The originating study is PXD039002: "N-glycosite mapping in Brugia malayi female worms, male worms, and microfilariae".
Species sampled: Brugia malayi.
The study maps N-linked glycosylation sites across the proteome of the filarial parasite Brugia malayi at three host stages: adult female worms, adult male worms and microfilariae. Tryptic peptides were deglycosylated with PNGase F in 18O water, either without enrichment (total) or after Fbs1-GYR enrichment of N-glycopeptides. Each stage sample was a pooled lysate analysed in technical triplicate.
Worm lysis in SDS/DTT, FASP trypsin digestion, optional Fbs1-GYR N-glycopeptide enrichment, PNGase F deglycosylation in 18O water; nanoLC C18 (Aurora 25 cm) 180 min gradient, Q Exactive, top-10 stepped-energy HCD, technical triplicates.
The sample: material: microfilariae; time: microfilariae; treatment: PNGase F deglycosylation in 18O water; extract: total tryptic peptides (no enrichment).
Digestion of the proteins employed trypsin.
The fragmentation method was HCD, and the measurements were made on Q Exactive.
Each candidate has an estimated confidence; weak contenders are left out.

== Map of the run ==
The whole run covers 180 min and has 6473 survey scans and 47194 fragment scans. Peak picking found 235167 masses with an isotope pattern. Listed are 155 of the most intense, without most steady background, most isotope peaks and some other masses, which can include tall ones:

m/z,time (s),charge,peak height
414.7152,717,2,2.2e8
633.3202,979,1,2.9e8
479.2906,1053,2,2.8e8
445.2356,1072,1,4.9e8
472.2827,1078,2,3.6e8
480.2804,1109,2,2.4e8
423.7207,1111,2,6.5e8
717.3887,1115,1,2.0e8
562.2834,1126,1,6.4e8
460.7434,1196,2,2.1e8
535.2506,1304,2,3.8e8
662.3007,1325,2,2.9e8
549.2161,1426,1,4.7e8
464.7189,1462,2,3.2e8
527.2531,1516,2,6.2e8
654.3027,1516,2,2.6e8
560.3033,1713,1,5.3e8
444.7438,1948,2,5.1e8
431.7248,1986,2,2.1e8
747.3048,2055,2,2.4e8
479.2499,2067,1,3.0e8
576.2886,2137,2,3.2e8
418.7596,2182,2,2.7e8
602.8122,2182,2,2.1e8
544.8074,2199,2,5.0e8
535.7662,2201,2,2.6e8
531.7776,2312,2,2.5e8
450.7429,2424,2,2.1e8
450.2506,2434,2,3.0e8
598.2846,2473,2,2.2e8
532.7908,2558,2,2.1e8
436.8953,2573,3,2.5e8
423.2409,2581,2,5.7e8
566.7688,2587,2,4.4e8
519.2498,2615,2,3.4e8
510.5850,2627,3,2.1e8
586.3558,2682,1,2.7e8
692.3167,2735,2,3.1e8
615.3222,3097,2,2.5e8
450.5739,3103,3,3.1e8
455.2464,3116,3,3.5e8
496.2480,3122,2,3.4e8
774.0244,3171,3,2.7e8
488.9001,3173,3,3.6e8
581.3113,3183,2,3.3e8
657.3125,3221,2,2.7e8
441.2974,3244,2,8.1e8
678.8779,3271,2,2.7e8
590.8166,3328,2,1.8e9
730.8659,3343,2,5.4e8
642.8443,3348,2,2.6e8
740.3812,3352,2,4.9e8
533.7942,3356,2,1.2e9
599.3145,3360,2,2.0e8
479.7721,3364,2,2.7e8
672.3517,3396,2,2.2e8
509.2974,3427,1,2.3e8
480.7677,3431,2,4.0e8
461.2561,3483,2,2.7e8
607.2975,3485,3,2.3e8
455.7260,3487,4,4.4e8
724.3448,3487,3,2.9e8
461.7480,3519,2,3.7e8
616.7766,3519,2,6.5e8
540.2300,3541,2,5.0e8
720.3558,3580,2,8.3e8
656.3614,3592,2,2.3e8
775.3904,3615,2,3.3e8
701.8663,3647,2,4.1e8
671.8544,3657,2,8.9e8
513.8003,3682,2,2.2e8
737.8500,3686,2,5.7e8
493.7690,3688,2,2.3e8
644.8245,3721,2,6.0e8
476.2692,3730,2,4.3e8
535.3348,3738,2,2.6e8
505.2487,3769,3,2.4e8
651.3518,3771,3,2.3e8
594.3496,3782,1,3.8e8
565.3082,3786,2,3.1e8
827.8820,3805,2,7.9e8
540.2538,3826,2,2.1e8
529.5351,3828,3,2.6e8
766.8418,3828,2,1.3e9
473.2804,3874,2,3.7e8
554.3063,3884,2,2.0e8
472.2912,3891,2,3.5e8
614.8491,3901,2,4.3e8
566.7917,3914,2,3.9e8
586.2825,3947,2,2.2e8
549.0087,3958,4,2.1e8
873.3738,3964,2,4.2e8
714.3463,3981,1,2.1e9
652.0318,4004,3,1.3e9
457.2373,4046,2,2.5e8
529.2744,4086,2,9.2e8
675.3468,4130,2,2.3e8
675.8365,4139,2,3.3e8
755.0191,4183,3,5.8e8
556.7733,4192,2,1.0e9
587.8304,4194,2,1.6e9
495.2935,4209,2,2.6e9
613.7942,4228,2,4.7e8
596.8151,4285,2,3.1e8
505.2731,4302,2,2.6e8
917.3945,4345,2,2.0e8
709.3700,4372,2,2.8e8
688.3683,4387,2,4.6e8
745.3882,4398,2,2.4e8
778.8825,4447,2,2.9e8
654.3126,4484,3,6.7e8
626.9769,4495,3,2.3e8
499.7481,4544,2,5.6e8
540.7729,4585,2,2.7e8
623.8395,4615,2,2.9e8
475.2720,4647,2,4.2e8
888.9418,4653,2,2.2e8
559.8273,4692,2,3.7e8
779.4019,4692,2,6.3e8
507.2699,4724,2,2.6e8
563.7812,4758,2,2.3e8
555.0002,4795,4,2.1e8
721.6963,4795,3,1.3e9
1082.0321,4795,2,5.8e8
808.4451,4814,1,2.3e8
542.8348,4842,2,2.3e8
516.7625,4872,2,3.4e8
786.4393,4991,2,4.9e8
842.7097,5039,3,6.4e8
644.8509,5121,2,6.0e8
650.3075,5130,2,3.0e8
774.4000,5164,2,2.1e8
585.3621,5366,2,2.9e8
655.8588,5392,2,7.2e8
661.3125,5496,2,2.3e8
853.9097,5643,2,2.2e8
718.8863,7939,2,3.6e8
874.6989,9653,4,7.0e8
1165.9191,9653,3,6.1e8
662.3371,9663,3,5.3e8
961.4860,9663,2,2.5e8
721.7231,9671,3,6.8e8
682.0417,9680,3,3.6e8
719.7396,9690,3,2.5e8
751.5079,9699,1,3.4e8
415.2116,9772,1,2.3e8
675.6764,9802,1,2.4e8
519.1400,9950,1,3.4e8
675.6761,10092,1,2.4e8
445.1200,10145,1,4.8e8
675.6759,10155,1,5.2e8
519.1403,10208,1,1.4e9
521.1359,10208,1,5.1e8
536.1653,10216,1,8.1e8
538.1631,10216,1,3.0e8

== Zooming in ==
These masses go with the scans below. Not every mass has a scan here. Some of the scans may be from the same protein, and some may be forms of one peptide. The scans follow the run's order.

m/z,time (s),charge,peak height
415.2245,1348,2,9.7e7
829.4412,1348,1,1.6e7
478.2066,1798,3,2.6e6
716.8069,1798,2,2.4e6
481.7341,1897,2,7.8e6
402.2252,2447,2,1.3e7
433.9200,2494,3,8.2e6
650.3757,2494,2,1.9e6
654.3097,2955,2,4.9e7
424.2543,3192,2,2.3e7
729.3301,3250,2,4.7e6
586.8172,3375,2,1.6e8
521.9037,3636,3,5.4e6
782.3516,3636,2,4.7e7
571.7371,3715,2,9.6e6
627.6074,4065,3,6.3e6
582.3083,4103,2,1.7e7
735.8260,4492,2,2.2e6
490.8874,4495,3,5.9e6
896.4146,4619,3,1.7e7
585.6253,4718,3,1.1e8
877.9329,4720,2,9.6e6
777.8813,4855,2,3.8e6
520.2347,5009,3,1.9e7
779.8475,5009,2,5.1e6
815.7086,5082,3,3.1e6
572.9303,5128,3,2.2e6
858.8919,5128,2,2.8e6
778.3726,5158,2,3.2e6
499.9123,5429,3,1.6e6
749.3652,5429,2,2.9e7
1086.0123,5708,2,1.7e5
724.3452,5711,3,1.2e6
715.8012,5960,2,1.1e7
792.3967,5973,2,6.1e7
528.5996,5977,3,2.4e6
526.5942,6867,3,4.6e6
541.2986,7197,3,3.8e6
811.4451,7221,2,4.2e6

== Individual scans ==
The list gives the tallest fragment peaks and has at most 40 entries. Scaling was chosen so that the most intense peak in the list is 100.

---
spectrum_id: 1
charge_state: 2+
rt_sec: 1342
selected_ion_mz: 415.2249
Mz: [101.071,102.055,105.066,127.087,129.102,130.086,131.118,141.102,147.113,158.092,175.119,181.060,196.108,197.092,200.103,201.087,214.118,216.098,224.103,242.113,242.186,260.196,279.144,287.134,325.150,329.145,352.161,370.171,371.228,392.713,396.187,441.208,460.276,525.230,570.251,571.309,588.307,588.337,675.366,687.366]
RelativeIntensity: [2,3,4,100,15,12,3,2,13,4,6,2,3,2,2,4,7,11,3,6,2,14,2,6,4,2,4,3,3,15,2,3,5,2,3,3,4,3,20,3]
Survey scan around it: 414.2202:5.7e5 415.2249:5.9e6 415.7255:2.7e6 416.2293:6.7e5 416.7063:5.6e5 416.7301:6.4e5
Shortlist:
  [+57.0215]-PSQAELK: 0.85
  something unlisted: 0.15
From: BMA-MLC-3 (Bma-mlc-3, A0A4E9F0X4)
Fragment ions: 147.11 y1, 260.20 y2, 460.28 y4, 588.34 y5, 675.37 y6, 242.11 b2, 370.17 b3, 441.21 b4, 570.25 b5, 129.10 y1-18, 130.09 y1-17, 242.19 y2-18, 371.23 y3-18, 571.31 y5-17, 224.10 b2-18, 352.16 b3-18, 127.09 a1, 214.12 a2, 200.10 int(QA), 201.09 int(AE), 216.10 int(SQ), 287.13 int(SQA), 329.15 int(QAE), 101.07 imm Q, 102.06 imm E

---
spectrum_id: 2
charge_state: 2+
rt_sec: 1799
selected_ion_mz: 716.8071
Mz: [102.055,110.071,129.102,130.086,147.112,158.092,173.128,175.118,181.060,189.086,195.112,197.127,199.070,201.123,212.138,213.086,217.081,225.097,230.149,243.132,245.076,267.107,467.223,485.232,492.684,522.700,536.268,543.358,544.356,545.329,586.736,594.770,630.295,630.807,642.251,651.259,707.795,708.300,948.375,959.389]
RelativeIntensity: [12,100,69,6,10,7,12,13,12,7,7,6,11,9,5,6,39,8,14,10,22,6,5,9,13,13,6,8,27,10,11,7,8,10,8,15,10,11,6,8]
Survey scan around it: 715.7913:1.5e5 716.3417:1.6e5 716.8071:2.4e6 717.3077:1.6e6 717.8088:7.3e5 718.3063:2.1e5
Shortlist:
  DETKDETEHSEL: 0.90
From: BMA-ENPL-1, isoform b (bma-enpl-1, A0A1P6C609)
Fragment ions: 485.23 y4, 959.39 y8, 594.77 y10^2, 245.08 b2, 948.38 b8, 586.74 b10^2, 651.26 b11^2, 243.13 y2-18, 467.22 y4-18, 642.25 b11-18^2, 217.08 a2, 707.80 prec-18^2, 212.14 int(TK-18), 225.10 int(HS), 230.15 int(TK), 267.11 int(EH), 102.06 imm E, 110.07 imm H, 708.30 prec-18^2 M+1

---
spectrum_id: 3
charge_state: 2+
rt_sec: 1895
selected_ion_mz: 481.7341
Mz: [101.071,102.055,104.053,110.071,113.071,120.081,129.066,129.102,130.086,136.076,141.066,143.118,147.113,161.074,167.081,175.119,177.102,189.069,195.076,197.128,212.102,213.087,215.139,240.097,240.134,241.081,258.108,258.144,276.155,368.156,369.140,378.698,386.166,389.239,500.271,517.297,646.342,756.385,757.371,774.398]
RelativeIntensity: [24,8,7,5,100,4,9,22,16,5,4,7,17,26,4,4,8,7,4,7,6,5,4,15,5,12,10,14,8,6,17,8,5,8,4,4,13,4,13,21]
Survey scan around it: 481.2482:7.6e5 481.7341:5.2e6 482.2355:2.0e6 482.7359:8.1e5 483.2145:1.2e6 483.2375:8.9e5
Shortlist:
  GMQEQLEK: 0.99
From: BMA-ENPL-1, isoform b (bma-enpl-1, A0A1P6C609)
Fragment ions: 147.11 y1, 276.16 y2, 389.24 y3, 517.30 y4, 646.34 y5, 774.40 y6, 189.07 b2, 129.10 y1-18, 130.09 y1-17, 258.14 y2-18, 500.27 y4-17, 756.39 y6-18, 757.37 y6-17, 378.70 y6-18^2, 161.07 a2, 368.16 int(QEQ-18), 386.17 int(QEQ), 101.07 imm Q, 102.06 imm E, 104.05 imm M

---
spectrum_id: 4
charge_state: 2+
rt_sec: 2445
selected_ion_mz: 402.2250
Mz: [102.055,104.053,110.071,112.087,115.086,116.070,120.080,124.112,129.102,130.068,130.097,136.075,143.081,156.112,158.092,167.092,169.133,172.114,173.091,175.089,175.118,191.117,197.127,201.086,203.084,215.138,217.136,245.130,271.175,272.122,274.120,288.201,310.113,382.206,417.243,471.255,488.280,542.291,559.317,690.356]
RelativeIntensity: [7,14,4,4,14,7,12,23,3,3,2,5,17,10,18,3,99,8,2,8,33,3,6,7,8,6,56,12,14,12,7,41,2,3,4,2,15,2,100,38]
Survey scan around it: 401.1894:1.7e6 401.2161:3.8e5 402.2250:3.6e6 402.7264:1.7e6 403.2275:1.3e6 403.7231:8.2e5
Shortlist:
  IMAAELR: 0.99
From: BMA-MLC-3 (Bma-mlc-3, A0A4E9F0X4)
Fragment ions: 175.12 y1, 288.20 y2, 417.24 y3, 488.28 y4, 559.32 y5, 690.36 y6, 245.13 b2, 158.09 y1-17, 271.18 y2-17, 471.26 y4-17, 542.29 y5-17, 217.14 a2, 115.09 int(AA-28), 143.08 int(AA), 173.09 int(AE-28), 175.09 int(MA-28), 201.09 int(AE), 203.08 int(MA), 272.12 int(AAE), 274.12 int(MAA), 102.06 imm E, 104.05 imm M, 112.09 imm R-17

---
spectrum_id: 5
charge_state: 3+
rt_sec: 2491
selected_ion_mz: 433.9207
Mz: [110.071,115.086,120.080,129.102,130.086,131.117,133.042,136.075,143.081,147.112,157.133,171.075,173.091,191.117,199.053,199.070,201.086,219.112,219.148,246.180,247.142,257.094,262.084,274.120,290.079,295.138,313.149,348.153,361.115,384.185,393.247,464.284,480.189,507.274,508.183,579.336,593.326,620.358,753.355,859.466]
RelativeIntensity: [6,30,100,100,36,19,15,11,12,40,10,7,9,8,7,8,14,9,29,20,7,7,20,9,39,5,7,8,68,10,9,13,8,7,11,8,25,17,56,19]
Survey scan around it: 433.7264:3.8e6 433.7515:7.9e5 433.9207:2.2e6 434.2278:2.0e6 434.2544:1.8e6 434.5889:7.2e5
Shortlist:
  AAGLKPTNAMVVK: 0.90
From: BMA-MLC-3 (Bma-mlc-3, A0A4E9F0X4)
Fragment ions: 147.11 y1, 246.18 y2, 859.47 y8, 579.34 y11^2, 143.08 b2, 129.10 y1-18, 130.09 y1-17, 115.09 a2
Likely co-fragmented peptide: IC[+57.0215]EAFVK/2 at m/z 433.73, with 274.12 b2, 393.25 y3, 464.28 y4, 593.33 y5, 753.36 y6

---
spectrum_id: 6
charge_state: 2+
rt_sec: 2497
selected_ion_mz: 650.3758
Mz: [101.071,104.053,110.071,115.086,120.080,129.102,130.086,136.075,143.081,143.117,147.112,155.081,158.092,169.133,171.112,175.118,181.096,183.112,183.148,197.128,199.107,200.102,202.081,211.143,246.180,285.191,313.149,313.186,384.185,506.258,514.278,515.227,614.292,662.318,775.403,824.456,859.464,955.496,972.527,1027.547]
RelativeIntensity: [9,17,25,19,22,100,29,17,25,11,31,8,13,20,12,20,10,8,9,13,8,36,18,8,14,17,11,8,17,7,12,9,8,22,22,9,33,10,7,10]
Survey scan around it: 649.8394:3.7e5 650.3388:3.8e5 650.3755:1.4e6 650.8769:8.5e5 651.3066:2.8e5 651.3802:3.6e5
The same neutral mass as scan 5, at another charge and at about the same time. Recurring here: that scan's b2, y1, y2 and y8.
Shortlist:
  AAGLKPTNAMVVK: 0.99
From: BMA-MLC-3 (Bma-mlc-3, A0A4E9F0X4)
Fragment ions: 147.11 y1, 246.18 y2, 859.46 y8, 143.08 b2, 200.10 b3, 313.19 b4, 824.46 b9, 955.50 b10, 129.10 y1-18, 130.09 y1-17, 115.09 a2, 285.19 a4, 313.15 int(PTN), 384.19 int(PTNA), 515.23 int(PTNAM), 614.29 int(PTNAMV), 104.05 imm M

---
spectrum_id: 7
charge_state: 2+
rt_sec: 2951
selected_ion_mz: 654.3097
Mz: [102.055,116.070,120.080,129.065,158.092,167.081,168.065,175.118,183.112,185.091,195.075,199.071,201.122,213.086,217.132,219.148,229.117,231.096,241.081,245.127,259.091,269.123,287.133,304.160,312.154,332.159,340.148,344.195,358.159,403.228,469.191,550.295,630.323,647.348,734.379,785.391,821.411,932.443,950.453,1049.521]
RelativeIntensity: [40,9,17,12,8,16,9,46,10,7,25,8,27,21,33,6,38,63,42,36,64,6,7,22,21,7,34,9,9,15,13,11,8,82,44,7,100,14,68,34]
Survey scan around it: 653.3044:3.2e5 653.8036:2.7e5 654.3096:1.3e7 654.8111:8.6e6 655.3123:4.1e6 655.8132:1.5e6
Shortlist:
  EEVESSPFVER: 0.99
From: BMA-ENPL-1, isoform b (bma-enpl-1, A0A1P6C609)
Fragment ions: 175.12 y1, 304.16 y2, 403.23 y3, 550.30 y4, 647.35 y5, 734.38 y6, 821.41 y7, 950.45 y8, 1049.52 y9, 259.09 b2, 358.16 b3, 158.09 y1-17, 287.13 y2-17, 630.32 y5-17, 932.44 y8-18, 241.08 b2-18, 340.15 b3-18, 469.19 b4-18, 102.06 a1, 231.10 a2, 167.08 int(SP-18), 185.09 int(SP), 201.12 int(EV-28), 217.13 int(PF-28), 229.12 int(EV), 245.13 int(PF), 332.16 int(SPF), 344.20 int(PFV), 120.08 imm F

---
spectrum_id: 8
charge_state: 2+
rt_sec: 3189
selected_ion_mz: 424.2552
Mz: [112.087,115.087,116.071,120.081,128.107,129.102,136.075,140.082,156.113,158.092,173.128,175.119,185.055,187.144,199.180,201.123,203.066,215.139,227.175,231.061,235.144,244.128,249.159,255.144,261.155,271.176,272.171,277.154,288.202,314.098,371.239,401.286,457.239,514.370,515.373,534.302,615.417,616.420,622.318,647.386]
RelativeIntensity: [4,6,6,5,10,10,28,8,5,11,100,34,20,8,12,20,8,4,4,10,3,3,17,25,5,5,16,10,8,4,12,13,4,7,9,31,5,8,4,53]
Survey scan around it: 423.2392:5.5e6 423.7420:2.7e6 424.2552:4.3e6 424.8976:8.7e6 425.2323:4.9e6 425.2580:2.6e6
Shortlist:
  SILYVPR: 0.98
From: BMA-ENPL-1, isoform b (bma-enpl-1, A0A1P6C609)
Fragment ions: 175.12 y1, 272.17 y2, 371.24 y3, 534.30 y4, 647.39 y5, 201.12 b2, 158.09 y1-17, 255.14 y2-17, 173.13 a2, 199.18 int(IL-28), 227.18 int(IL), 249.16 int(LY-28), 277.15 int(LY), 112.09 imm R-17, 136.08 imm Y

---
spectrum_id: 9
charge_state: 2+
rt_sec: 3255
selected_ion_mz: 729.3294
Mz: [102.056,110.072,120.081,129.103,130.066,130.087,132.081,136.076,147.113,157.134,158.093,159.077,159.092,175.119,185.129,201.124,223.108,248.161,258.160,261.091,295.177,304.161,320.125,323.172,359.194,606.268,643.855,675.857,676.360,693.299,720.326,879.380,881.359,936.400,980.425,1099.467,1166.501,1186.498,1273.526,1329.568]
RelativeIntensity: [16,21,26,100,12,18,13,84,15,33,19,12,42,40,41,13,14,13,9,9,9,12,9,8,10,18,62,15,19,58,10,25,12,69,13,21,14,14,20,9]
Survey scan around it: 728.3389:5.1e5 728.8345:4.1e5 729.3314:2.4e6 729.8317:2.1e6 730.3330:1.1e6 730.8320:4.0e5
Shortlist:
  IASSYGWSGNMER: 0.99
From: BMA-ENPL-1, isoform b (bma-enpl-1, A0A1P6C609)
Fragment ions: 175.12 y1, 304.16 y2, 606.27 y5, 693.30 y6, 879.38 y7, 936.40 y8, 1099.47 y9, 1186.50 y10, 1273.53 y11, 185.13 b2, 359.19 b4, 158.09 y1-17, 157.13 a2, 720.33 prec-18^2, 159.08 int(AS), 261.09 int(ME), 102.06 imm E, 136.08 imm Y, 159.09 imm W

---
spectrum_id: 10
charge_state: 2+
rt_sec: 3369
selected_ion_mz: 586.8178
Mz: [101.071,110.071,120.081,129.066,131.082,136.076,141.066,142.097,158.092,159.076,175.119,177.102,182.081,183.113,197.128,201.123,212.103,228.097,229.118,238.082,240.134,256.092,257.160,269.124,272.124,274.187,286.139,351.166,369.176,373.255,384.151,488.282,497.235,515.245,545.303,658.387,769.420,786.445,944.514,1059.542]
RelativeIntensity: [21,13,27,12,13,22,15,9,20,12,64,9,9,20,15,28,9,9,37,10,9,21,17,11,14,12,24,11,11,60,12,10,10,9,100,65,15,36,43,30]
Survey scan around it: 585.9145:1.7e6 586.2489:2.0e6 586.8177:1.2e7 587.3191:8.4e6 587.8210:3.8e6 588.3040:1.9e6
Shortlist:
  IDGTQIGDVVR: 0.99
From: BMA-MLC-3 (Bma-mlc-3, A0A4E9F0X4)
Fragment ions: 175.12 y1, 274.19 y2, 373.26 y3, 488.28 y4, 545.30 y5, 658.39 y6, 786.45 y7, 944.51 y9, 1059.54 y10, 229.12 b2, 286.14 b3, 515.25 b5, 158.09 y1-17, 257.16 y2-17, 769.42 y7-17, 369.18 b4-18, 497.24 b5-18, 201.12 a2, 131.08 int(GT-28), 141.07 int(GT-18), 159.08 int(GT), 272.12 int(GDV), 101.07 imm Q

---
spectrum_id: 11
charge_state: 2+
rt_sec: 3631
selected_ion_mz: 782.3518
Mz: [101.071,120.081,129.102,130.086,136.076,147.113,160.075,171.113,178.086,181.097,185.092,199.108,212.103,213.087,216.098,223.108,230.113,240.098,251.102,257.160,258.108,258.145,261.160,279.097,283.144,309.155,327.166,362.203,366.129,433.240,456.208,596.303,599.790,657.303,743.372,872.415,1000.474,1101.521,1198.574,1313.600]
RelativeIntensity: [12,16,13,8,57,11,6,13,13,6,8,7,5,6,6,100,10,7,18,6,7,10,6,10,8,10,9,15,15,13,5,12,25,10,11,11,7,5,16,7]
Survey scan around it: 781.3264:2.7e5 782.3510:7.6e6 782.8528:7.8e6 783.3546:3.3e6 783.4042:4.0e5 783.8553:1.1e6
Shortlist:
  SYDPTQEFYASQK: 0.99
From: BMA-ENPL-1, isoform b (bma-enpl-1, A0A1P6C609)
Fragment ions: 147.11 y1, 362.20 y3, 433.24 y4, 596.30 y5, 743.37 y6, 872.42 y7, 1000.47 y8, 1101.52 y9, 1198.57 y10, 599.79 y10^2, 1313.60 y11, 657.30 y11^2, 251.10 b2, 366.13 b3, 129.10 y1-18, 130.09 y1-17, 257.16 y2-18, 258.15 y2-17, 223.11 a2, 171.11 int(PT-28), 181.10 int(PT-18), 185.09 int(DP-28), 199.11 int(PT), 212.10 int(TQ-18), 213.09 int(DP), 216.10 int(SQ), 230.11 int(TQ), 240.10 int(QE-18), 258.11 int(QE), 279.10 int(YD), 309.16 int(PTQ-18), 327.17 int(PTQ), 456.21 int(PTQE), 101.07 imm Q, 120.08 imm F, 136.08 imm Y

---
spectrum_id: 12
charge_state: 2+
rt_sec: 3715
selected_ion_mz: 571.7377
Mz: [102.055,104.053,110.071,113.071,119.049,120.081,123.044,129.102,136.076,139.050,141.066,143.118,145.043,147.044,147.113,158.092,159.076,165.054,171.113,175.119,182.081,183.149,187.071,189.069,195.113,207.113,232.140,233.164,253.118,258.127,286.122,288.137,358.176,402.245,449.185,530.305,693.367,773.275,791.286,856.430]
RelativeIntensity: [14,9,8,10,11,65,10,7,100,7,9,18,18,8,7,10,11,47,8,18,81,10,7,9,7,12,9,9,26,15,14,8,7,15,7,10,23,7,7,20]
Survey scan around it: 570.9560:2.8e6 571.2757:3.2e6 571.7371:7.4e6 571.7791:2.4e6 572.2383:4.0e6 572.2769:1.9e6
Shortlist:
  GTEDAEGMVAY: 0.80
  something unlisted: 0.20
From: BMA-MLC-3 (Bma-mlc-3, A0A4E9F0X4), if the peptide is right
Fragment ions: 182.08 y1, 253.12 y2, 159.08 b2, 791.29 b8, 141.07 b2-18, 773.28 b8-18, 288.14 int(GMV), 102.06 imm E, 104.05 imm M, 136.08 imm Y

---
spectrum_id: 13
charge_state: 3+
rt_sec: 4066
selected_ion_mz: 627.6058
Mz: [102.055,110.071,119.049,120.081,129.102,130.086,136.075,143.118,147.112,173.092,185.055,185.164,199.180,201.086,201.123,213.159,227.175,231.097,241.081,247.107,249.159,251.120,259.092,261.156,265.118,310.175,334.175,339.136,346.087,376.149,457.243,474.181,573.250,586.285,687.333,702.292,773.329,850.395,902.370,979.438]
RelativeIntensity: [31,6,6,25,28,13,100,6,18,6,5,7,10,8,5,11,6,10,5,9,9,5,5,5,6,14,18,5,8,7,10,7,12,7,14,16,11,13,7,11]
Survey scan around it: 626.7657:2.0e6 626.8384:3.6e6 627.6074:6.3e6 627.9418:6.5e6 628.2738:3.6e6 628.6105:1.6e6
Shortlist:
  KN[+0.9840]DDVEAEEYTEFYK: 0.95
From: BMA-ENPL-1, isoform b (bma-enpl-1, A0A1P6C609)
Fragment ions: 147.11 y1, 310.18 y2, 457.24 y3, 586.29 y4, 687.33 y5, 850.40 y6, 979.44 y7, 474.18 b4, 573.25 b5, 702.29 b6, 773.33 b7, 902.37 b8, 129.10 y1-18, 130.09 y1-17, 173.09 int(EA-28), 201.09 int(EA), 231.10 int(TE), 241.08 int(EE-18), 247.11 int(YT-18), 259.09 int(EE), 265.12 int(YT), 346.09 int(N[+0.9840]DD), 102.06 imm E, 120.08 imm F, 136.08 imm Y

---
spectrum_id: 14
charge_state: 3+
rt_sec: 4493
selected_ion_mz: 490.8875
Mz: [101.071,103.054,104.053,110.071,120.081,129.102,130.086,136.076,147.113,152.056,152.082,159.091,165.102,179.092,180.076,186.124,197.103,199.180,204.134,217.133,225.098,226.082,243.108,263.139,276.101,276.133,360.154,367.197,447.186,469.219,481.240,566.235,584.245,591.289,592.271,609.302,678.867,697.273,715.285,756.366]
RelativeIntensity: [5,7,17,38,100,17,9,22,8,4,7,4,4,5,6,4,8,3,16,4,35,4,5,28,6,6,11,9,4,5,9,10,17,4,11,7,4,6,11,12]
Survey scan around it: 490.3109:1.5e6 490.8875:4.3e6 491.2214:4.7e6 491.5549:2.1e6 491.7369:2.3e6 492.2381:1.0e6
Shortlist:
  HSPFDMFQNYGK: 0.99
From: BMA-ENPL-1, isoform b (bma-enpl-1, A0A1P6C609)
Fragment ions: 147.11 y1, 204.13 y2, 367.20 y3, 481.24 y4, 609.30 y5, 756.37 y6, 225.10 b2, 469.22 b4, 584.25 b5, 715.29 b6, 129.10 y1-18, 130.09 y1-17, 186.12 y2-18, 592.27 y5-17, 566.24 b5-18, 697.27 b6-18, 197.10 a2, 243.11 int(QN), 276.13 int(FQ), 360.15 int(PFD), 447.19 int(SPFD), 101.07 imm Q, 104.05 imm M, 110.07 imm H, 120.08 imm F, 136.08 imm Y

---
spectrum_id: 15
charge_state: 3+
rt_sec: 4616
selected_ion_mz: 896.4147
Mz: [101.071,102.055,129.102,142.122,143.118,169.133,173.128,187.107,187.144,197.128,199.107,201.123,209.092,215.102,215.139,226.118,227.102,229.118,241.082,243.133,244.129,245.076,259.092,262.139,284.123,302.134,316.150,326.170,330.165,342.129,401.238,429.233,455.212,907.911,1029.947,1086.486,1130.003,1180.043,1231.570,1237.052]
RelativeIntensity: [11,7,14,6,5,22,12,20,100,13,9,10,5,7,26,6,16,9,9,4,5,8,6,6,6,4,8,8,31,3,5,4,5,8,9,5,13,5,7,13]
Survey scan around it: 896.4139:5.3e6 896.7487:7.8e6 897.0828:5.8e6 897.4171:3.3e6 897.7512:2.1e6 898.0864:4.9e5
Shortlist:
  TIDVSLDEPVEEEPEIEEEDKDK: 0.90
From: BMA-ENPL-1, isoform b (bma-enpl-1, A0A1P6C609)
Fragment ions: 262.14 y2, 1231.57 y10, 907.91 y15^2, 1029.95 y17^2, 1086.49 y18^2, 1130.00 y19^2, 1237.05 y21^2, 215.14 b2, 330.17 b3, 429.23 b4, 129.10 y1-18, 244.13 y2-18, 187.11 y3-17^2, 197.13 b2-18, 187.14 a2, 401.24 a4, 173.13 int(SL-28), 199.11 int(EP-28), 201.12 int(SL), 209.09 int(EP-18), 215.10 int(DV), 227.10 int(EP), 229.12 int(ID), 241.08 int(EE-18), 243.13 int(EI), 245.08 int(DE), 259.09 int(EE), 284.12 int(DVS-18), 302.13 int(DVS), 316.15 int(SLD), 326.17 int(EPV), 342.13 int(DEP), 455.21 int(LDEP), 102.06 imm E

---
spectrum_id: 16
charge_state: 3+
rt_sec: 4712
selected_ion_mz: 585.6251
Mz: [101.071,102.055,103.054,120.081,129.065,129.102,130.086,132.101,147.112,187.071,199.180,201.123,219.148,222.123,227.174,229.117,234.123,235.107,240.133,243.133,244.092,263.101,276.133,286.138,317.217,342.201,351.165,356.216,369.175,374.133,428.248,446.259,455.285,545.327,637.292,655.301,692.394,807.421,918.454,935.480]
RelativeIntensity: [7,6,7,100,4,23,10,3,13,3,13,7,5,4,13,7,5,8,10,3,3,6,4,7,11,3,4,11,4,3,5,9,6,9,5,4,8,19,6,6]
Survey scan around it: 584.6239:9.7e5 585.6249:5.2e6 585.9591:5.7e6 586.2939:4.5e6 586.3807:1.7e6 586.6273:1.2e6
Shortlist:
  EKEQGTFQDFVEGLK: 0.99
From: BMA-MLC-3 (Bma-mlc-3, A0A4E9F0X4)
Fragment ions: 147.11 y1, 317.22 y3, 446.26 y4, 545.33 y5, 692.39 y6, 807.42 y7, 935.48 y8, 655.30 b11^2, 129.10 y1-18, 130.09 y1-17, 428.25 y4-18, 918.45 y8-17, 240.13 b2-18, 369.18 b3-18, 102.06 a1, 187.07 int(EG), 201.12 int(VE-28), 229.12 int(VE), 235.11 int(DF-28), 244.09 int(QD), 263.10 int(DF), 276.13 int(FQ), 286.14 int(VEG), 101.07 imm Q, 120.08 imm F

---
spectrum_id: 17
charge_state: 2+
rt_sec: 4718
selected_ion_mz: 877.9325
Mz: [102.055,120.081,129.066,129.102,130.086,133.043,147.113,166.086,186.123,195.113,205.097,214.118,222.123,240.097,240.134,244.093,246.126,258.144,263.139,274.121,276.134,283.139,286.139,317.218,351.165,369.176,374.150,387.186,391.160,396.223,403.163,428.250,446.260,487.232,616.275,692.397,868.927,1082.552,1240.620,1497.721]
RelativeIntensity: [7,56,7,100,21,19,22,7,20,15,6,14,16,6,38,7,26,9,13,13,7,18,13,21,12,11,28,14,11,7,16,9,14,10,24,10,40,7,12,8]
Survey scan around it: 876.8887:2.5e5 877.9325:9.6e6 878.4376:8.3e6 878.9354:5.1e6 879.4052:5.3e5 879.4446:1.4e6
The same neutral mass as scan 16, in a different charge state and at about the same time. Shared peaks include that scan's y1, y3, y4 and y6.
Shortlist:
  EKEQGTFQDFVEGLK: 0.99
From: BMA-MLC-3 (Bma-mlc-3, A0A4E9F0X4)
Fragment ions: 147.11 y1, 317.22 y3, 446.26 y4, 692.40 y6, 1082.55 y9, 1240.62 y11, 1497.72 y13, 258.14 b2, 387.19 b3, 129.10 y1-18, 130.09 y1-17, 428.25 y4-18, 240.13 b2-18, 369.18 b3-18, 102.06 a1, 868.93 prec-18^2, 244.09 int(QD), 276.13 int(FQ), 286.14 int(VEG), 391.16 int(FQD), 120.08 imm F

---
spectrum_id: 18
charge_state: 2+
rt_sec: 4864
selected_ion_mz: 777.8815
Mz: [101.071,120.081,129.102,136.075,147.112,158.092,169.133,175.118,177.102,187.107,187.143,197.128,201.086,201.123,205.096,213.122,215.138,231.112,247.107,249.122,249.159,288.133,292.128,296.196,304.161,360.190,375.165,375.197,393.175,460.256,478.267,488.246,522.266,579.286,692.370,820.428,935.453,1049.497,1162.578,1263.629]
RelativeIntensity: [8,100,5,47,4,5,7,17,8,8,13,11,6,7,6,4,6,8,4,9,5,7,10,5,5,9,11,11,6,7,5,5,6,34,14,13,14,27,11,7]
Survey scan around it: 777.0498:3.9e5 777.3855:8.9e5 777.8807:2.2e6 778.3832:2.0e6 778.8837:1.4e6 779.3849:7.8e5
Shortlist:
  SGFTLNDQIGFAER: 0.99
From: BMA-ENPL-1, isoform b (bma-enpl-1, A0A1P6C609)
Fragment ions: 175.12 y1, 304.16 y2, 375.20 y3, 522.27 y4, 579.29 y5, 692.37 y6, 820.43 y7, 935.45 y8, 1049.50 y9, 1162.58 y10, 1263.63 y11, 292.13 b3, 393.18 b4, 158.09 y1-17, 375.17 b4-18, 488.25 b5-18, 177.10 int(GF-28), 187.14 int(TL-28), 197.13 int(TL-18), 201.09 int(AE), 205.10 int(GF), 215.14 int(TL), 231.11 int(FT-18), 249.12 int(FT), 101.07 imm Q, 120.08 imm F

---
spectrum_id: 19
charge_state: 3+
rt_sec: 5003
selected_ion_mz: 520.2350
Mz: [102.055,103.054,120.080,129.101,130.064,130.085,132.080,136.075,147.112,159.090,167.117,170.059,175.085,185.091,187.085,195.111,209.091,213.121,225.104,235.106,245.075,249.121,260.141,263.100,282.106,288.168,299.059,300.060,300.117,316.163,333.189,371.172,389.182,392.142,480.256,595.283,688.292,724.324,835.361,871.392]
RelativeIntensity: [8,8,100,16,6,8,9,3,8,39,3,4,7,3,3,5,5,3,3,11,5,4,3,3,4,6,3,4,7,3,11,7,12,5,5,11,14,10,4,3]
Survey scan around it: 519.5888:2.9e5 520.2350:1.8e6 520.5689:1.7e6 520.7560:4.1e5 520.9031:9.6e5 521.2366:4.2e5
Shortlist:
  KMEPSDFEDFWK: 0.99
From: BMA-ENPL-1, isoform b (bma-enpl-1, A0A1P6C609)
Fragment ions: 147.11 y1, 333.19 y2, 480.26 y3, 595.28 y4, 724.32 y5, 871.39 y6, 260.14 b2, 389.18 b3, 688.29 b6, 835.36 b7, 129.10 y1-18, 130.09 y1-17, 316.16 y2-17, 371.17 b3-18, 235.11 b4-17^2, 185.09 int(PS), 245.08 int(ED), 263.10 int(DF), 282.11 int(PSD-18), 300.12 int(PSD), 392.14 int(DFE), 102.06 imm E, 120.08 imm F, 159.09 imm W

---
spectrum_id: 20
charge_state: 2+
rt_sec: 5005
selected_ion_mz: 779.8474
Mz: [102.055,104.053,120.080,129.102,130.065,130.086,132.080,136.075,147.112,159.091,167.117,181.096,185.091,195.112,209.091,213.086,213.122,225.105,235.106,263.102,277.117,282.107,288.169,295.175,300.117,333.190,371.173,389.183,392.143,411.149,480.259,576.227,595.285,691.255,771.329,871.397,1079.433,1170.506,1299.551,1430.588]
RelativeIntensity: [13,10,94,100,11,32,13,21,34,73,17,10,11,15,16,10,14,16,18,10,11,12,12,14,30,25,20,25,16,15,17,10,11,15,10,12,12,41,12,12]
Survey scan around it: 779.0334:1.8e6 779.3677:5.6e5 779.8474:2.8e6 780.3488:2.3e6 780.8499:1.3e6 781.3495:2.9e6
Same neutral mass as scan 19, at another charge and at about the same time. Shared peaks include scan 19's b3, y1, y2, y3, y4 and y6.
Shortlist:
  KMEPSDFEDFWK: 0.99
From: BMA-ENPL-1, isoform b (bma-enpl-1, A0A1P6C609)
Fragment ions: 147.11 y1, 333.19 y2, 480.26 y3, 595.29 y4, 871.40 y6, 1170.51 y9, 1299.55 y10, 1430.59 y11, 389.18 b3, 1079.43 b9, 129.10 y1-18, 130.09 y1-17, 371.17 b3-18, 771.33 prec-17^2, 185.09 int(PS), 235.11 int(DF-28), 263.10 int(DF), 277.12 int(FE), 282.11 int(PSD-18), 300.12 int(PSD), 392.14 int(DFE), 576.23 int(PSDFE), 691.26 int(PSDFED), 102.06 imm E, 104.05 imm M, 120.08 imm F, 159.09 imm W

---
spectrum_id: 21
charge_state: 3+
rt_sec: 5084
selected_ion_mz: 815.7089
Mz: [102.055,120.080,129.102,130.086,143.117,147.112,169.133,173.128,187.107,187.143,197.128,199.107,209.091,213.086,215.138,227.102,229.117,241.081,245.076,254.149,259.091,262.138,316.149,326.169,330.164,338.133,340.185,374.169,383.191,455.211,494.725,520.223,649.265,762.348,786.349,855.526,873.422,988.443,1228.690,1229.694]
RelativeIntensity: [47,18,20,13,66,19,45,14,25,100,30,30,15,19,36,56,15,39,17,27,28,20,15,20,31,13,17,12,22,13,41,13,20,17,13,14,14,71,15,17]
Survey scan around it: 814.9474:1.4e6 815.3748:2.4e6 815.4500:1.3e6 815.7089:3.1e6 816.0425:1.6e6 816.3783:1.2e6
Shortlist:
  TIDVSLDEPVEEEPEIEEEDK via the M+1 peak: 0.90
From: BMA-ENPL-1, isoform b (bma-enpl-1, A0A1P6C609)
Fragment ions: 147.11 y1, 262.14 y2, 520.22 y4, 649.27 y5, 762.35 y6, 988.44 y8, 494.73 y8^2, 786.35 y13^2, 215.14 b2, 330.16 b3, 873.42 b8, 129.10 y1-18, 130.09 y1-17, 197.13 b2-18, 187.14 a2, 187.11 int(VS), 199.11 int(EP-28), 209.09 int(EP-18), 227.10 int(EP), 229.12 int(ID), 241.08 int(EE-18), 245.08 int(DE), 259.09 int(EE), 316.15 int(SLD), 326.17 int(EPV), 340.19 int(PEI), 455.21 int(LDEP), 102.06 imm E

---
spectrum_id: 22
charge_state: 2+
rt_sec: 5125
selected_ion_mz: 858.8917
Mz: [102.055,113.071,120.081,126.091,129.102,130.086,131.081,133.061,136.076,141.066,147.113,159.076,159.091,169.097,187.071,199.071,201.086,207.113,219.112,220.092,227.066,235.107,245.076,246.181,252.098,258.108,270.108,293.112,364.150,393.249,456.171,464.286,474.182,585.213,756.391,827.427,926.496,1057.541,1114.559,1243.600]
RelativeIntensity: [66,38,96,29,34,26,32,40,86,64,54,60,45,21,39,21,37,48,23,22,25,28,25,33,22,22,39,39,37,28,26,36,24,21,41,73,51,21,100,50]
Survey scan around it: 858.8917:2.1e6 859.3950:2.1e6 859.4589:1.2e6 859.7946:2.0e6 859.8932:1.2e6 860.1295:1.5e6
Shortlist:
  GTEDAEGMVAYEAFVK: 0.99
From: BMA-MLC-3 (Bma-mlc-3, A0A4E9F0X4)
Fragment ions: 147.11 y1, 246.18 y2, 393.25 y3, 464.29 y4, 756.39 y6, 827.43 y7, 926.50 y8, 1057.54 y9, 1114.56 y10, 1243.60 y11, 159.08 b2, 474.18 b5, 129.10 y1-18, 130.09 y1-17, 141.07 b2-18, 270.11 b3-18, 456.17 b5-18, 585.21 b6-18, 131.08 a2, 187.07 int(DA), 201.09 int(AE), 207.11 int(AY-28), 219.11 int(AF), 227.07 int(ED-18), 235.11 int(AY), 245.08 int(ED), 258.11 int(AEG), 293.11 int(YE), 364.15 int(AYE), 102.06 imm E, 120.08 imm F, 136.08 imm Y

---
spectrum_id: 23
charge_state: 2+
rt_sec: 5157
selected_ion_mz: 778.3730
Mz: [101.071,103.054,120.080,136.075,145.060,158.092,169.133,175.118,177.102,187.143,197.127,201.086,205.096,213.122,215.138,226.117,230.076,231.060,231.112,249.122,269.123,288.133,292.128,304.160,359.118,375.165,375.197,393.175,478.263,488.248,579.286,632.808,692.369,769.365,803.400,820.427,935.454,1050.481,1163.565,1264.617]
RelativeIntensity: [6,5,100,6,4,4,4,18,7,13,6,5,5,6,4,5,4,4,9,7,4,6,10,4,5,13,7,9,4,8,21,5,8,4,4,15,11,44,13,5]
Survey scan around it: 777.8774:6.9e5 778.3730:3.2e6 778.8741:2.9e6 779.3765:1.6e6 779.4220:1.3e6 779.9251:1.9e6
Against scan 18, the neutral mass is about 0.98 Da heavier. The peaks in common include that scan's b4, y1, y2, y3, y5, y6, y7 and y8. Moved by the same mass: that scan's y9 to 1050.48, y10 to 1163.57, y11 to 1264.62.
Shortlist:
  SGFTLN[+0.9840]DQIGFAER: 0.99
From: BMA-ENPL-1, isoform b (bma-enpl-1, A0A1P6C609)
Fragment ions: 175.12 y1, 304.16 y2, 375.20 y3, 579.29 y5, 692.37 y6, 820.43 y7, 935.45 y8, 1050.48 y9, 1163.57 y10, 1264.62 y11, 632.81 y11^2, 145.06 b2, 292.13 b3, 393.18 b4, 158.09 y1-17, 803.40 y7-17, 375.17 b4-18, 488.25 b5-18, 769.37 prec-18^2, 177.10 int(GF-28), 187.14 int(TL-28), 197.13 int(TL-18), 201.09 int(AE), 205.10 int(GF), 215.14 int(TL), 231.06 int(N[+0.9840]D), 231.11 int(FT-18), 249.12 int(FT), 359.12 int(N[+0.9840]DQ), 101.07 imm Q, 120.08 imm F

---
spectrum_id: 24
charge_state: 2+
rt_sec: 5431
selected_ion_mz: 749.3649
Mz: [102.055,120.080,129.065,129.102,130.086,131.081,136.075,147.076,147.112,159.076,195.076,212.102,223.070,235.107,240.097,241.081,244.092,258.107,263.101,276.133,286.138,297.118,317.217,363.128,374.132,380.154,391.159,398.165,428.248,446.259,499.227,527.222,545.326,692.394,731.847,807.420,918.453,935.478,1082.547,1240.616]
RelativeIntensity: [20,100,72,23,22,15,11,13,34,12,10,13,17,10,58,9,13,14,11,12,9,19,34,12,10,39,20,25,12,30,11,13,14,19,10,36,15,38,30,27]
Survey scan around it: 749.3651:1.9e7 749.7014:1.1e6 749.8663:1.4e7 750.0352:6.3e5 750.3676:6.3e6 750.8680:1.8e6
Compared with scan 17, the neutral mass is about 257.14 Da lighter. Recurring here: that scan's y1, y3, y4, y6, y9 and y11.
Shortlist:
  EQGTFQDFVEGLK: 0.99
From: BMA-MLC-3 (Bma-mlc-3, A0A4E9F0X4)
Fragment ions: 147.11 y1, 317.22 y3, 446.26 y4, 545.33 y5, 692.39 y6, 807.42 y7, 935.48 y8, 1082.55 y9, 1240.62 y11, 258.11 b2, 129.10 y1-18, 130.09 y1-17, 428.25 y4-18, 918.45 y8-17, 240.10 b2-18, 241.08 b2-17, 297.12 b3-18, 398.17 b4-18, 102.06 a1, 131.08 int(GT-28), 159.08 int(GT), 235.11 int(DF-28), 244.09 int(QD), 263.10 int(DF), 276.13 int(FQ), 286.14 int(VEG), 391.16 int(FQD), 120.08 imm F

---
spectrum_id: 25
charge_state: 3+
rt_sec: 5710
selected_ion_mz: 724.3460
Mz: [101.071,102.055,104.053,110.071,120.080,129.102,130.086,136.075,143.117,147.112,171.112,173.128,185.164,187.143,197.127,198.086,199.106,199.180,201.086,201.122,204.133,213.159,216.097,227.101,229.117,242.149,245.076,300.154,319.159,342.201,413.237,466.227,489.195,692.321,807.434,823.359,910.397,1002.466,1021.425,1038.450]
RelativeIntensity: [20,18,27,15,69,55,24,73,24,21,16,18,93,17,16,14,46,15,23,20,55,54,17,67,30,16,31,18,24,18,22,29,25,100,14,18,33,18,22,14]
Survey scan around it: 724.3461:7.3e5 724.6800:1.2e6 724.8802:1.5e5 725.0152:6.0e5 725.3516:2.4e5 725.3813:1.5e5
Shortlist:
  LVEAVDEYTIQSMPEFDGK: 0.99
From: BMA-ENPL-1, isoform b (bma-enpl-1, A0A1P6C609)
Fragment ions: 147.11 y1, 204.13 y2, 319.16 y3, 466.23 y4, 692.32 y6, 823.36 y7, 910.40 y8, 1038.45 y9, 213.16 b2, 342.20 b3, 413.24 b4, 129.10 y1-18, 130.09 y1-17, 1021.43 y9-17, 1002.47 b9-18, 185.16 a2, 143.12 int(AV-28), 171.11 int(AV), 198.09 int(QS-18), 199.11 int(PE-28), 201.09 int(EA), 201.12 int(VE-28), 216.10 int(QS), 227.10 int(PE), 229.12 int(VE), 242.15 int(IQ), 245.08 int(DE), 300.15 int(VEA), 489.20 int(PEFD), 101.07 imm Q, 102.06 imm E, 104.05 imm M, 120.08 imm F, 136.08 imm Y

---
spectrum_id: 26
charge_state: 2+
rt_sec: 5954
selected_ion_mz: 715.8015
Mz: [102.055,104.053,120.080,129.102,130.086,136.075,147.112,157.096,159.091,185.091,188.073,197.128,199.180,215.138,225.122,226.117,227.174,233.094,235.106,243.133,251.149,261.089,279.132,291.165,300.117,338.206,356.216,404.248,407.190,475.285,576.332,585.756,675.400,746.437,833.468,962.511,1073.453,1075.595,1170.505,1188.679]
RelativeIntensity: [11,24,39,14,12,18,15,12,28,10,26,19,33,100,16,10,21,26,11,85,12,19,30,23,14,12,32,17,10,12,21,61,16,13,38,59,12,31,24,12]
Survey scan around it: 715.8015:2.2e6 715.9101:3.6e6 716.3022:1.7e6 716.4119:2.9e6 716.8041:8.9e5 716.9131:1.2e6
Against scan 20, this peptide measures about 128.09 Da lighter. The peaks in common include that scan's y1 and y9. Shifted by that mass: scan 20's b3 to 261.09 (b2 here).
Shortlist:
  MEPSDFEDFWK: 0.90
From: BMA-ENPL-1, isoform b (bma-enpl-1, A0A1P6C609)
Fragment ions: 147.11 y1, 1073.45 y8, 1170.51 y9, 585.76 y9^2, 261.09 b2, 129.10 y1-18, 130.09 y1-17, 233.09 a2, 300.12 int(PSD), 102.06 imm E, 104.05 imm M, 120.08 imm F, 159.09 imm W
Likely co-fragmented peptide: ELLIESAVTALGSK/2 at m/z 715.91, with 243.13 b2, 291.17 y3, 356.22 b3, 404.25 y4, 475.29 y5, 576.33 y6, 675.40 y7, 746.44 y8, 833.47 y9, 962.51 y10, 1075.60 y11, 1188.68 y12

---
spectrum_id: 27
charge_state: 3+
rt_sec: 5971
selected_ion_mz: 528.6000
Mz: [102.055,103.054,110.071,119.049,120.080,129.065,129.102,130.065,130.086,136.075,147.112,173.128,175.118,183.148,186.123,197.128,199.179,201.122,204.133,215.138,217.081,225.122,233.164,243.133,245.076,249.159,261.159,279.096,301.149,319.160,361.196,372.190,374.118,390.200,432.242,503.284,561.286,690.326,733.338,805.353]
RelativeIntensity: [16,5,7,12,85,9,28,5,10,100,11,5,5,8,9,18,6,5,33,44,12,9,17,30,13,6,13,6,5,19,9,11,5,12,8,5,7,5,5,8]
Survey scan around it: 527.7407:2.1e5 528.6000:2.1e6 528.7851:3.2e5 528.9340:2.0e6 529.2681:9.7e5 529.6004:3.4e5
Shortlist:
  EIFLLYDEELDGK: 0.99
From: BMA-MLC-3 (Bma-mlc-3, A0A4E9F0X4)
Fragment ions: 147.11 y1, 204.13 y2, 319.16 y3, 432.24 y4, 561.29 y5, 690.33 y6, 805.35 y7, 243.13 b2, 390.20 b3, 503.28 b4, 129.10 y1-18, 130.09 y1-17, 186.12 y2-18, 301.15 y3-18, 225.12 b2-18, 372.19 b3-18, 102.06 a1, 215.14 a2, 217.08 int(DE-28), 233.16 int(IF-28), 245.08 int(DE), 261.16 int(IF), 279.10 int(YD), 374.12 int(DEE), 120.08 imm F, 136.08 imm Y

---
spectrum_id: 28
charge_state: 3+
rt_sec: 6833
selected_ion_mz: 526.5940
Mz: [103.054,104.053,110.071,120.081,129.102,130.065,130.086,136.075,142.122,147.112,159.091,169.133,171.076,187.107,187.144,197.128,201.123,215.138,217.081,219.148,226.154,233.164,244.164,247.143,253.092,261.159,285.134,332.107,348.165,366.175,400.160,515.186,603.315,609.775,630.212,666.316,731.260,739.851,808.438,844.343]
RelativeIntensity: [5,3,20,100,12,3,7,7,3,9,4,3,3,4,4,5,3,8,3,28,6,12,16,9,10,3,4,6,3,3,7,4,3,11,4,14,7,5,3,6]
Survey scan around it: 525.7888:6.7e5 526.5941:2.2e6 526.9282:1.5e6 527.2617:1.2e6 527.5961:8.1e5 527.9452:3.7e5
Shortlist:
  VFITDDFHDIMPK: 0.99
From: BMA-ENPL-1, isoform b (bma-enpl-1, A0A1P6C609)
Fragment ions: 147.11 y1, 244.16 y2, 603.32 y5, 609.78 y10^2, 666.32 y11^2, 739.85 y12^2, 247.14 b2, 129.10 y1-18, 130.09 y1-17, 226.15 y2-18, 219.15 a2, 187.14 int(IT-28), 197.13 int(IT-18), 215.14 int(IT), 217.08 int(TD), 233.16 int(FI-28), 253.09 int(HD), 261.16 int(FI), 285.13 int(FH), 332.11 int(TDD), 366.18 int(HDI), 400.16 int(DFH), 515.19 int(DDFH), 104.05 imm M, 110.07 imm H, 120.08 imm F

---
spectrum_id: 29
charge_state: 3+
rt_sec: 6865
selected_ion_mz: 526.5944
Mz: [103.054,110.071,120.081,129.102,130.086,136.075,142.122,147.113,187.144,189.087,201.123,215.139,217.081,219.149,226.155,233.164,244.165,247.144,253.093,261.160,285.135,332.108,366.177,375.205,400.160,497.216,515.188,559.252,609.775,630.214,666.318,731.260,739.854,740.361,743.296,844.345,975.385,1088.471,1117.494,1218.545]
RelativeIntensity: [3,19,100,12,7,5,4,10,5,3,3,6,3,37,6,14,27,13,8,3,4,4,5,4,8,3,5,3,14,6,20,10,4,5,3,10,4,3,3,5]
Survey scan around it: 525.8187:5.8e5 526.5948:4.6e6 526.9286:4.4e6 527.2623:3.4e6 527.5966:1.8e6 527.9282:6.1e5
Same precursor as scan 28. Recurring here: that scan's b2, y1, y2, y10^2, y11^2 and y12^2.
Shortlist:
  VFITDDFHDIMPK: 0.99
From: BMA-ENPL-1, isoform b (bma-enpl-1, A0A1P6C609)
Fragment ions: 147.11 y1, 244.17 y2, 375.21 y3, 1117.49 y9, 559.25 y9^2, 1218.55 y10, 609.78 y10^2, 666.32 y11^2, 739.85 y12^2, 247.14 b2, 129.10 y1-18, 130.09 y1-17, 226.16 y2-18, 219.15 a2, 187.14 int(IT-28), 189.09 int(TD-28), 215.14 int(IT), 217.08 int(TD), 233.16 int(FI-28), 253.09 int(HD), 261.16 int(FI), 285.14 int(FH), 332.11 int(TDD), 366.18 int(HDI), 400.16 int(DFH), 497.22 int(HDIM), 515.19 int(DDFH), 110.07 imm H, 120.08 imm F, 740.36 y12^2 M+1

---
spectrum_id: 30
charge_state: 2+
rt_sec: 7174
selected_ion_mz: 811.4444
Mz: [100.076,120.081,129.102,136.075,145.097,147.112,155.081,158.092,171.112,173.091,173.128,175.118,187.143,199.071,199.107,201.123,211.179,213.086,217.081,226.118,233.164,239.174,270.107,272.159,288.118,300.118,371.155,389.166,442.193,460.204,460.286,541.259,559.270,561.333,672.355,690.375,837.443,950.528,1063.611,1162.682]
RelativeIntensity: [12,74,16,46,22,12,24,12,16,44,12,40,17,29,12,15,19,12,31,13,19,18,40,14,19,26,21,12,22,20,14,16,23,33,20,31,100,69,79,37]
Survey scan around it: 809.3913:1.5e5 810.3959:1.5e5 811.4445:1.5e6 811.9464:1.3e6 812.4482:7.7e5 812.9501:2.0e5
Shortlist:
  ATDTAVLLFETATLR: 0.99
From: BMA-ENPL-1, isoform b (bma-enpl-1, A0A1P6C609)
Fragment ions: 175.12 y1, 460.29 y4, 561.33 y5, 690.38 y6, 837.44 y7, 950.53 y8, 1063.61 y9, 1162.68 y10, 173.09 b2, 288.12 b3, 389.17 b4, 460.20 b5, 559.27 b6, 672.36 b7, 158.09 y1-17, 155.08 b2-18, 270.11 b3-18, 371.16 b4-18, 442.19 b5-18, 541.26 b6-18, 145.10 a2, 171.11 int(AV), 199.07 int(TD-18), 217.08 int(TD), 272.16 int(TAV), 120.08 imm F

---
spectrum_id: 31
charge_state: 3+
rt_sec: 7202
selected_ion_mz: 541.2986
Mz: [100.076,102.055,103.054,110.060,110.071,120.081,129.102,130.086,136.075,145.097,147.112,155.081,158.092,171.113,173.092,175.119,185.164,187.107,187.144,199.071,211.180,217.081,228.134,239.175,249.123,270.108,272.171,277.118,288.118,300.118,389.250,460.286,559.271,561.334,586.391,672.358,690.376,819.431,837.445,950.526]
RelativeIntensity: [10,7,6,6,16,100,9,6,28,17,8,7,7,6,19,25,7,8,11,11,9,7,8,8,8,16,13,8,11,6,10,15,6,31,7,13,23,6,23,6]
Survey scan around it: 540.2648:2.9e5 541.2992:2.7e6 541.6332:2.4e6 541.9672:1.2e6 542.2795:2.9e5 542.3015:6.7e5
The same neutral mass as scan 30, in a different charge state and at about the same time. Recurring here: that scan's b6, b7, y1, y4, y5, y6, y7 and y8.
Shortlist:
  ATDTAVLLFETATLR: 0.99
From: BMA-ENPL-1, isoform b (bma-enpl-1, A0A1P6C609)
Fragment ions: 175.12 y1, 389.25 y3, 460.29 y4, 561.33 y5, 690.38 y6, 837.45 y7, 950.53 y8, 173.09 b2, 288.12 b3, 559.27 b6, 672.36 b7, 158.09 y1-17, 819.43 y7-18, 155.08 b2-18, 270.11 b3-18, 145.10 a2, 171.11 int(AV), 199.07 int(TD-18), 217.08 int(TD), 249.12 int(FE-28), 277.12 int(FE), 102.06 imm E, 120.08 imm F

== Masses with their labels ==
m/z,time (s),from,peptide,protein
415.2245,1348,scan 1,[+57.0215]-PSQAELK,Bma-mlc-3
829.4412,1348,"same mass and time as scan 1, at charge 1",[+57.0215]-PSQAELK,Bma-mlc-3
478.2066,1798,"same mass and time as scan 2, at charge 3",DETKDETEHSEL,bma-enpl-1
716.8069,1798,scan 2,DETKDETEHSEL,bma-enpl-1
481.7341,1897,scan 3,GMQEQLEK,bma-enpl-1
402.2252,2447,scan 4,IMAAELR,Bma-mlc-3
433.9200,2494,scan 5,AAGLKPTNAMVVK,Bma-mlc-3
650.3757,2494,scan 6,AAGLKPTNAMVVK,Bma-mlc-3
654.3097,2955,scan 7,EEVESSPFVER,bma-enpl-1
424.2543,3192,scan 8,SILYVPR,bma-enpl-1
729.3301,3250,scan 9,IASSYGWSGNMER,bma-enpl-1
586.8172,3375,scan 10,IDGTQIGDVVR,Bma-mlc-3
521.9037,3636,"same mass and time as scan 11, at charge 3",SYDPTQEFYASQK,bma-enpl-1
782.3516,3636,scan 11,SYDPTQEFYASQK,bma-enpl-1
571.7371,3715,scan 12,GTEDAEGMVAY (uncertain),"Bma-mlc-3, if the peptide is right"
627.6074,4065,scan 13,KN[+0.9840]DDVEAEEYTEFYK,bma-enpl-1
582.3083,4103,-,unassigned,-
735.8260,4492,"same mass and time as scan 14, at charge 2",HSPFDMFQNYGK,bma-enpl-1
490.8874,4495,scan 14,HSPFDMFQNYGK,bma-enpl-1
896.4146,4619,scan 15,TIDVSLDEPVEEEPEIEEEDKDK,bma-enpl-1
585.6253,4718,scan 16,EKEQGTFQDFVEGLK,Bma-mlc-3
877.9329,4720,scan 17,EKEQGTFQDFVEGLK,Bma-mlc-3
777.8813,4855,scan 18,SGFTLNDQIGFAER,bma-enpl-1
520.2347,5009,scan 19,KMEPSDFEDFWK,bma-enpl-1
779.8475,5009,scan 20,KMEPSDFEDFWK,bma-enpl-1
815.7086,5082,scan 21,TIDVSLDEPVEEEPEIEEEDK via the M+1 peak,bma-enpl-1
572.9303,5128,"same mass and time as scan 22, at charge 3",GTEDAEGMVAYEAFVK,Bma-mlc-3
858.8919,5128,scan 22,GTEDAEGMVAYEAFVK,Bma-mlc-3
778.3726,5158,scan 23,SGFTLN[+0.9840]DQIGFAER,bma-enpl-1
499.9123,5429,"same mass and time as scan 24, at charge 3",EQGTFQDFVEGLK,Bma-mlc-3
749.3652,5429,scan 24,EQGTFQDFVEGLK,Bma-mlc-3
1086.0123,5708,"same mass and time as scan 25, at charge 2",LVEAVDEYTIQSMPEFDGK,bma-enpl-1
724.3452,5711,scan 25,LVEAVDEYTIQSMPEFDGK,bma-enpl-1
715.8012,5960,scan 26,MEPSDFEDFWK,bma-enpl-1
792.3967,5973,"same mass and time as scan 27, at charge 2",EIFLLYDEELDGK,Bma-mlc-3
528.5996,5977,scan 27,EIFLLYDEELDGK,Bma-mlc-3
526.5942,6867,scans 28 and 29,VFITDDFHDIMPK,bma-enpl-1
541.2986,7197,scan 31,ATDTAVLLFETATLR,bma-enpl-1
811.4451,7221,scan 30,ATDTAVLLFETATLR,bma-enpl-1

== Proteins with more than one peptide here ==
- Scans 1, 4, 5, 6, 10, 16, 17, 22, 24 and 27: 8 peptides of BMA-MLC-3 (Bma-mlc-3, A0A4E9F0X4). These scans cover residues 2-45, 74-88, 98-104 and 125-140 of its 150 residues. Scan 12 may belong here too.
- Scans 2, 3, 7, 8, 9, 11, 13, 14, 15, 18, 19, 20, 21, 23, 25, 26, 28, 29, 30 and 31: 16 peptides of BMA-ENPL-1, isoform b (bma-enpl-1, A0A1P6C609). These scans cover residues 351-365, 390-408, 420-432, 478-489, 550-560, 571-589, 609-616, 651-663, 673-685, 713-741, 749-771 and 778-789 of its 789 residues.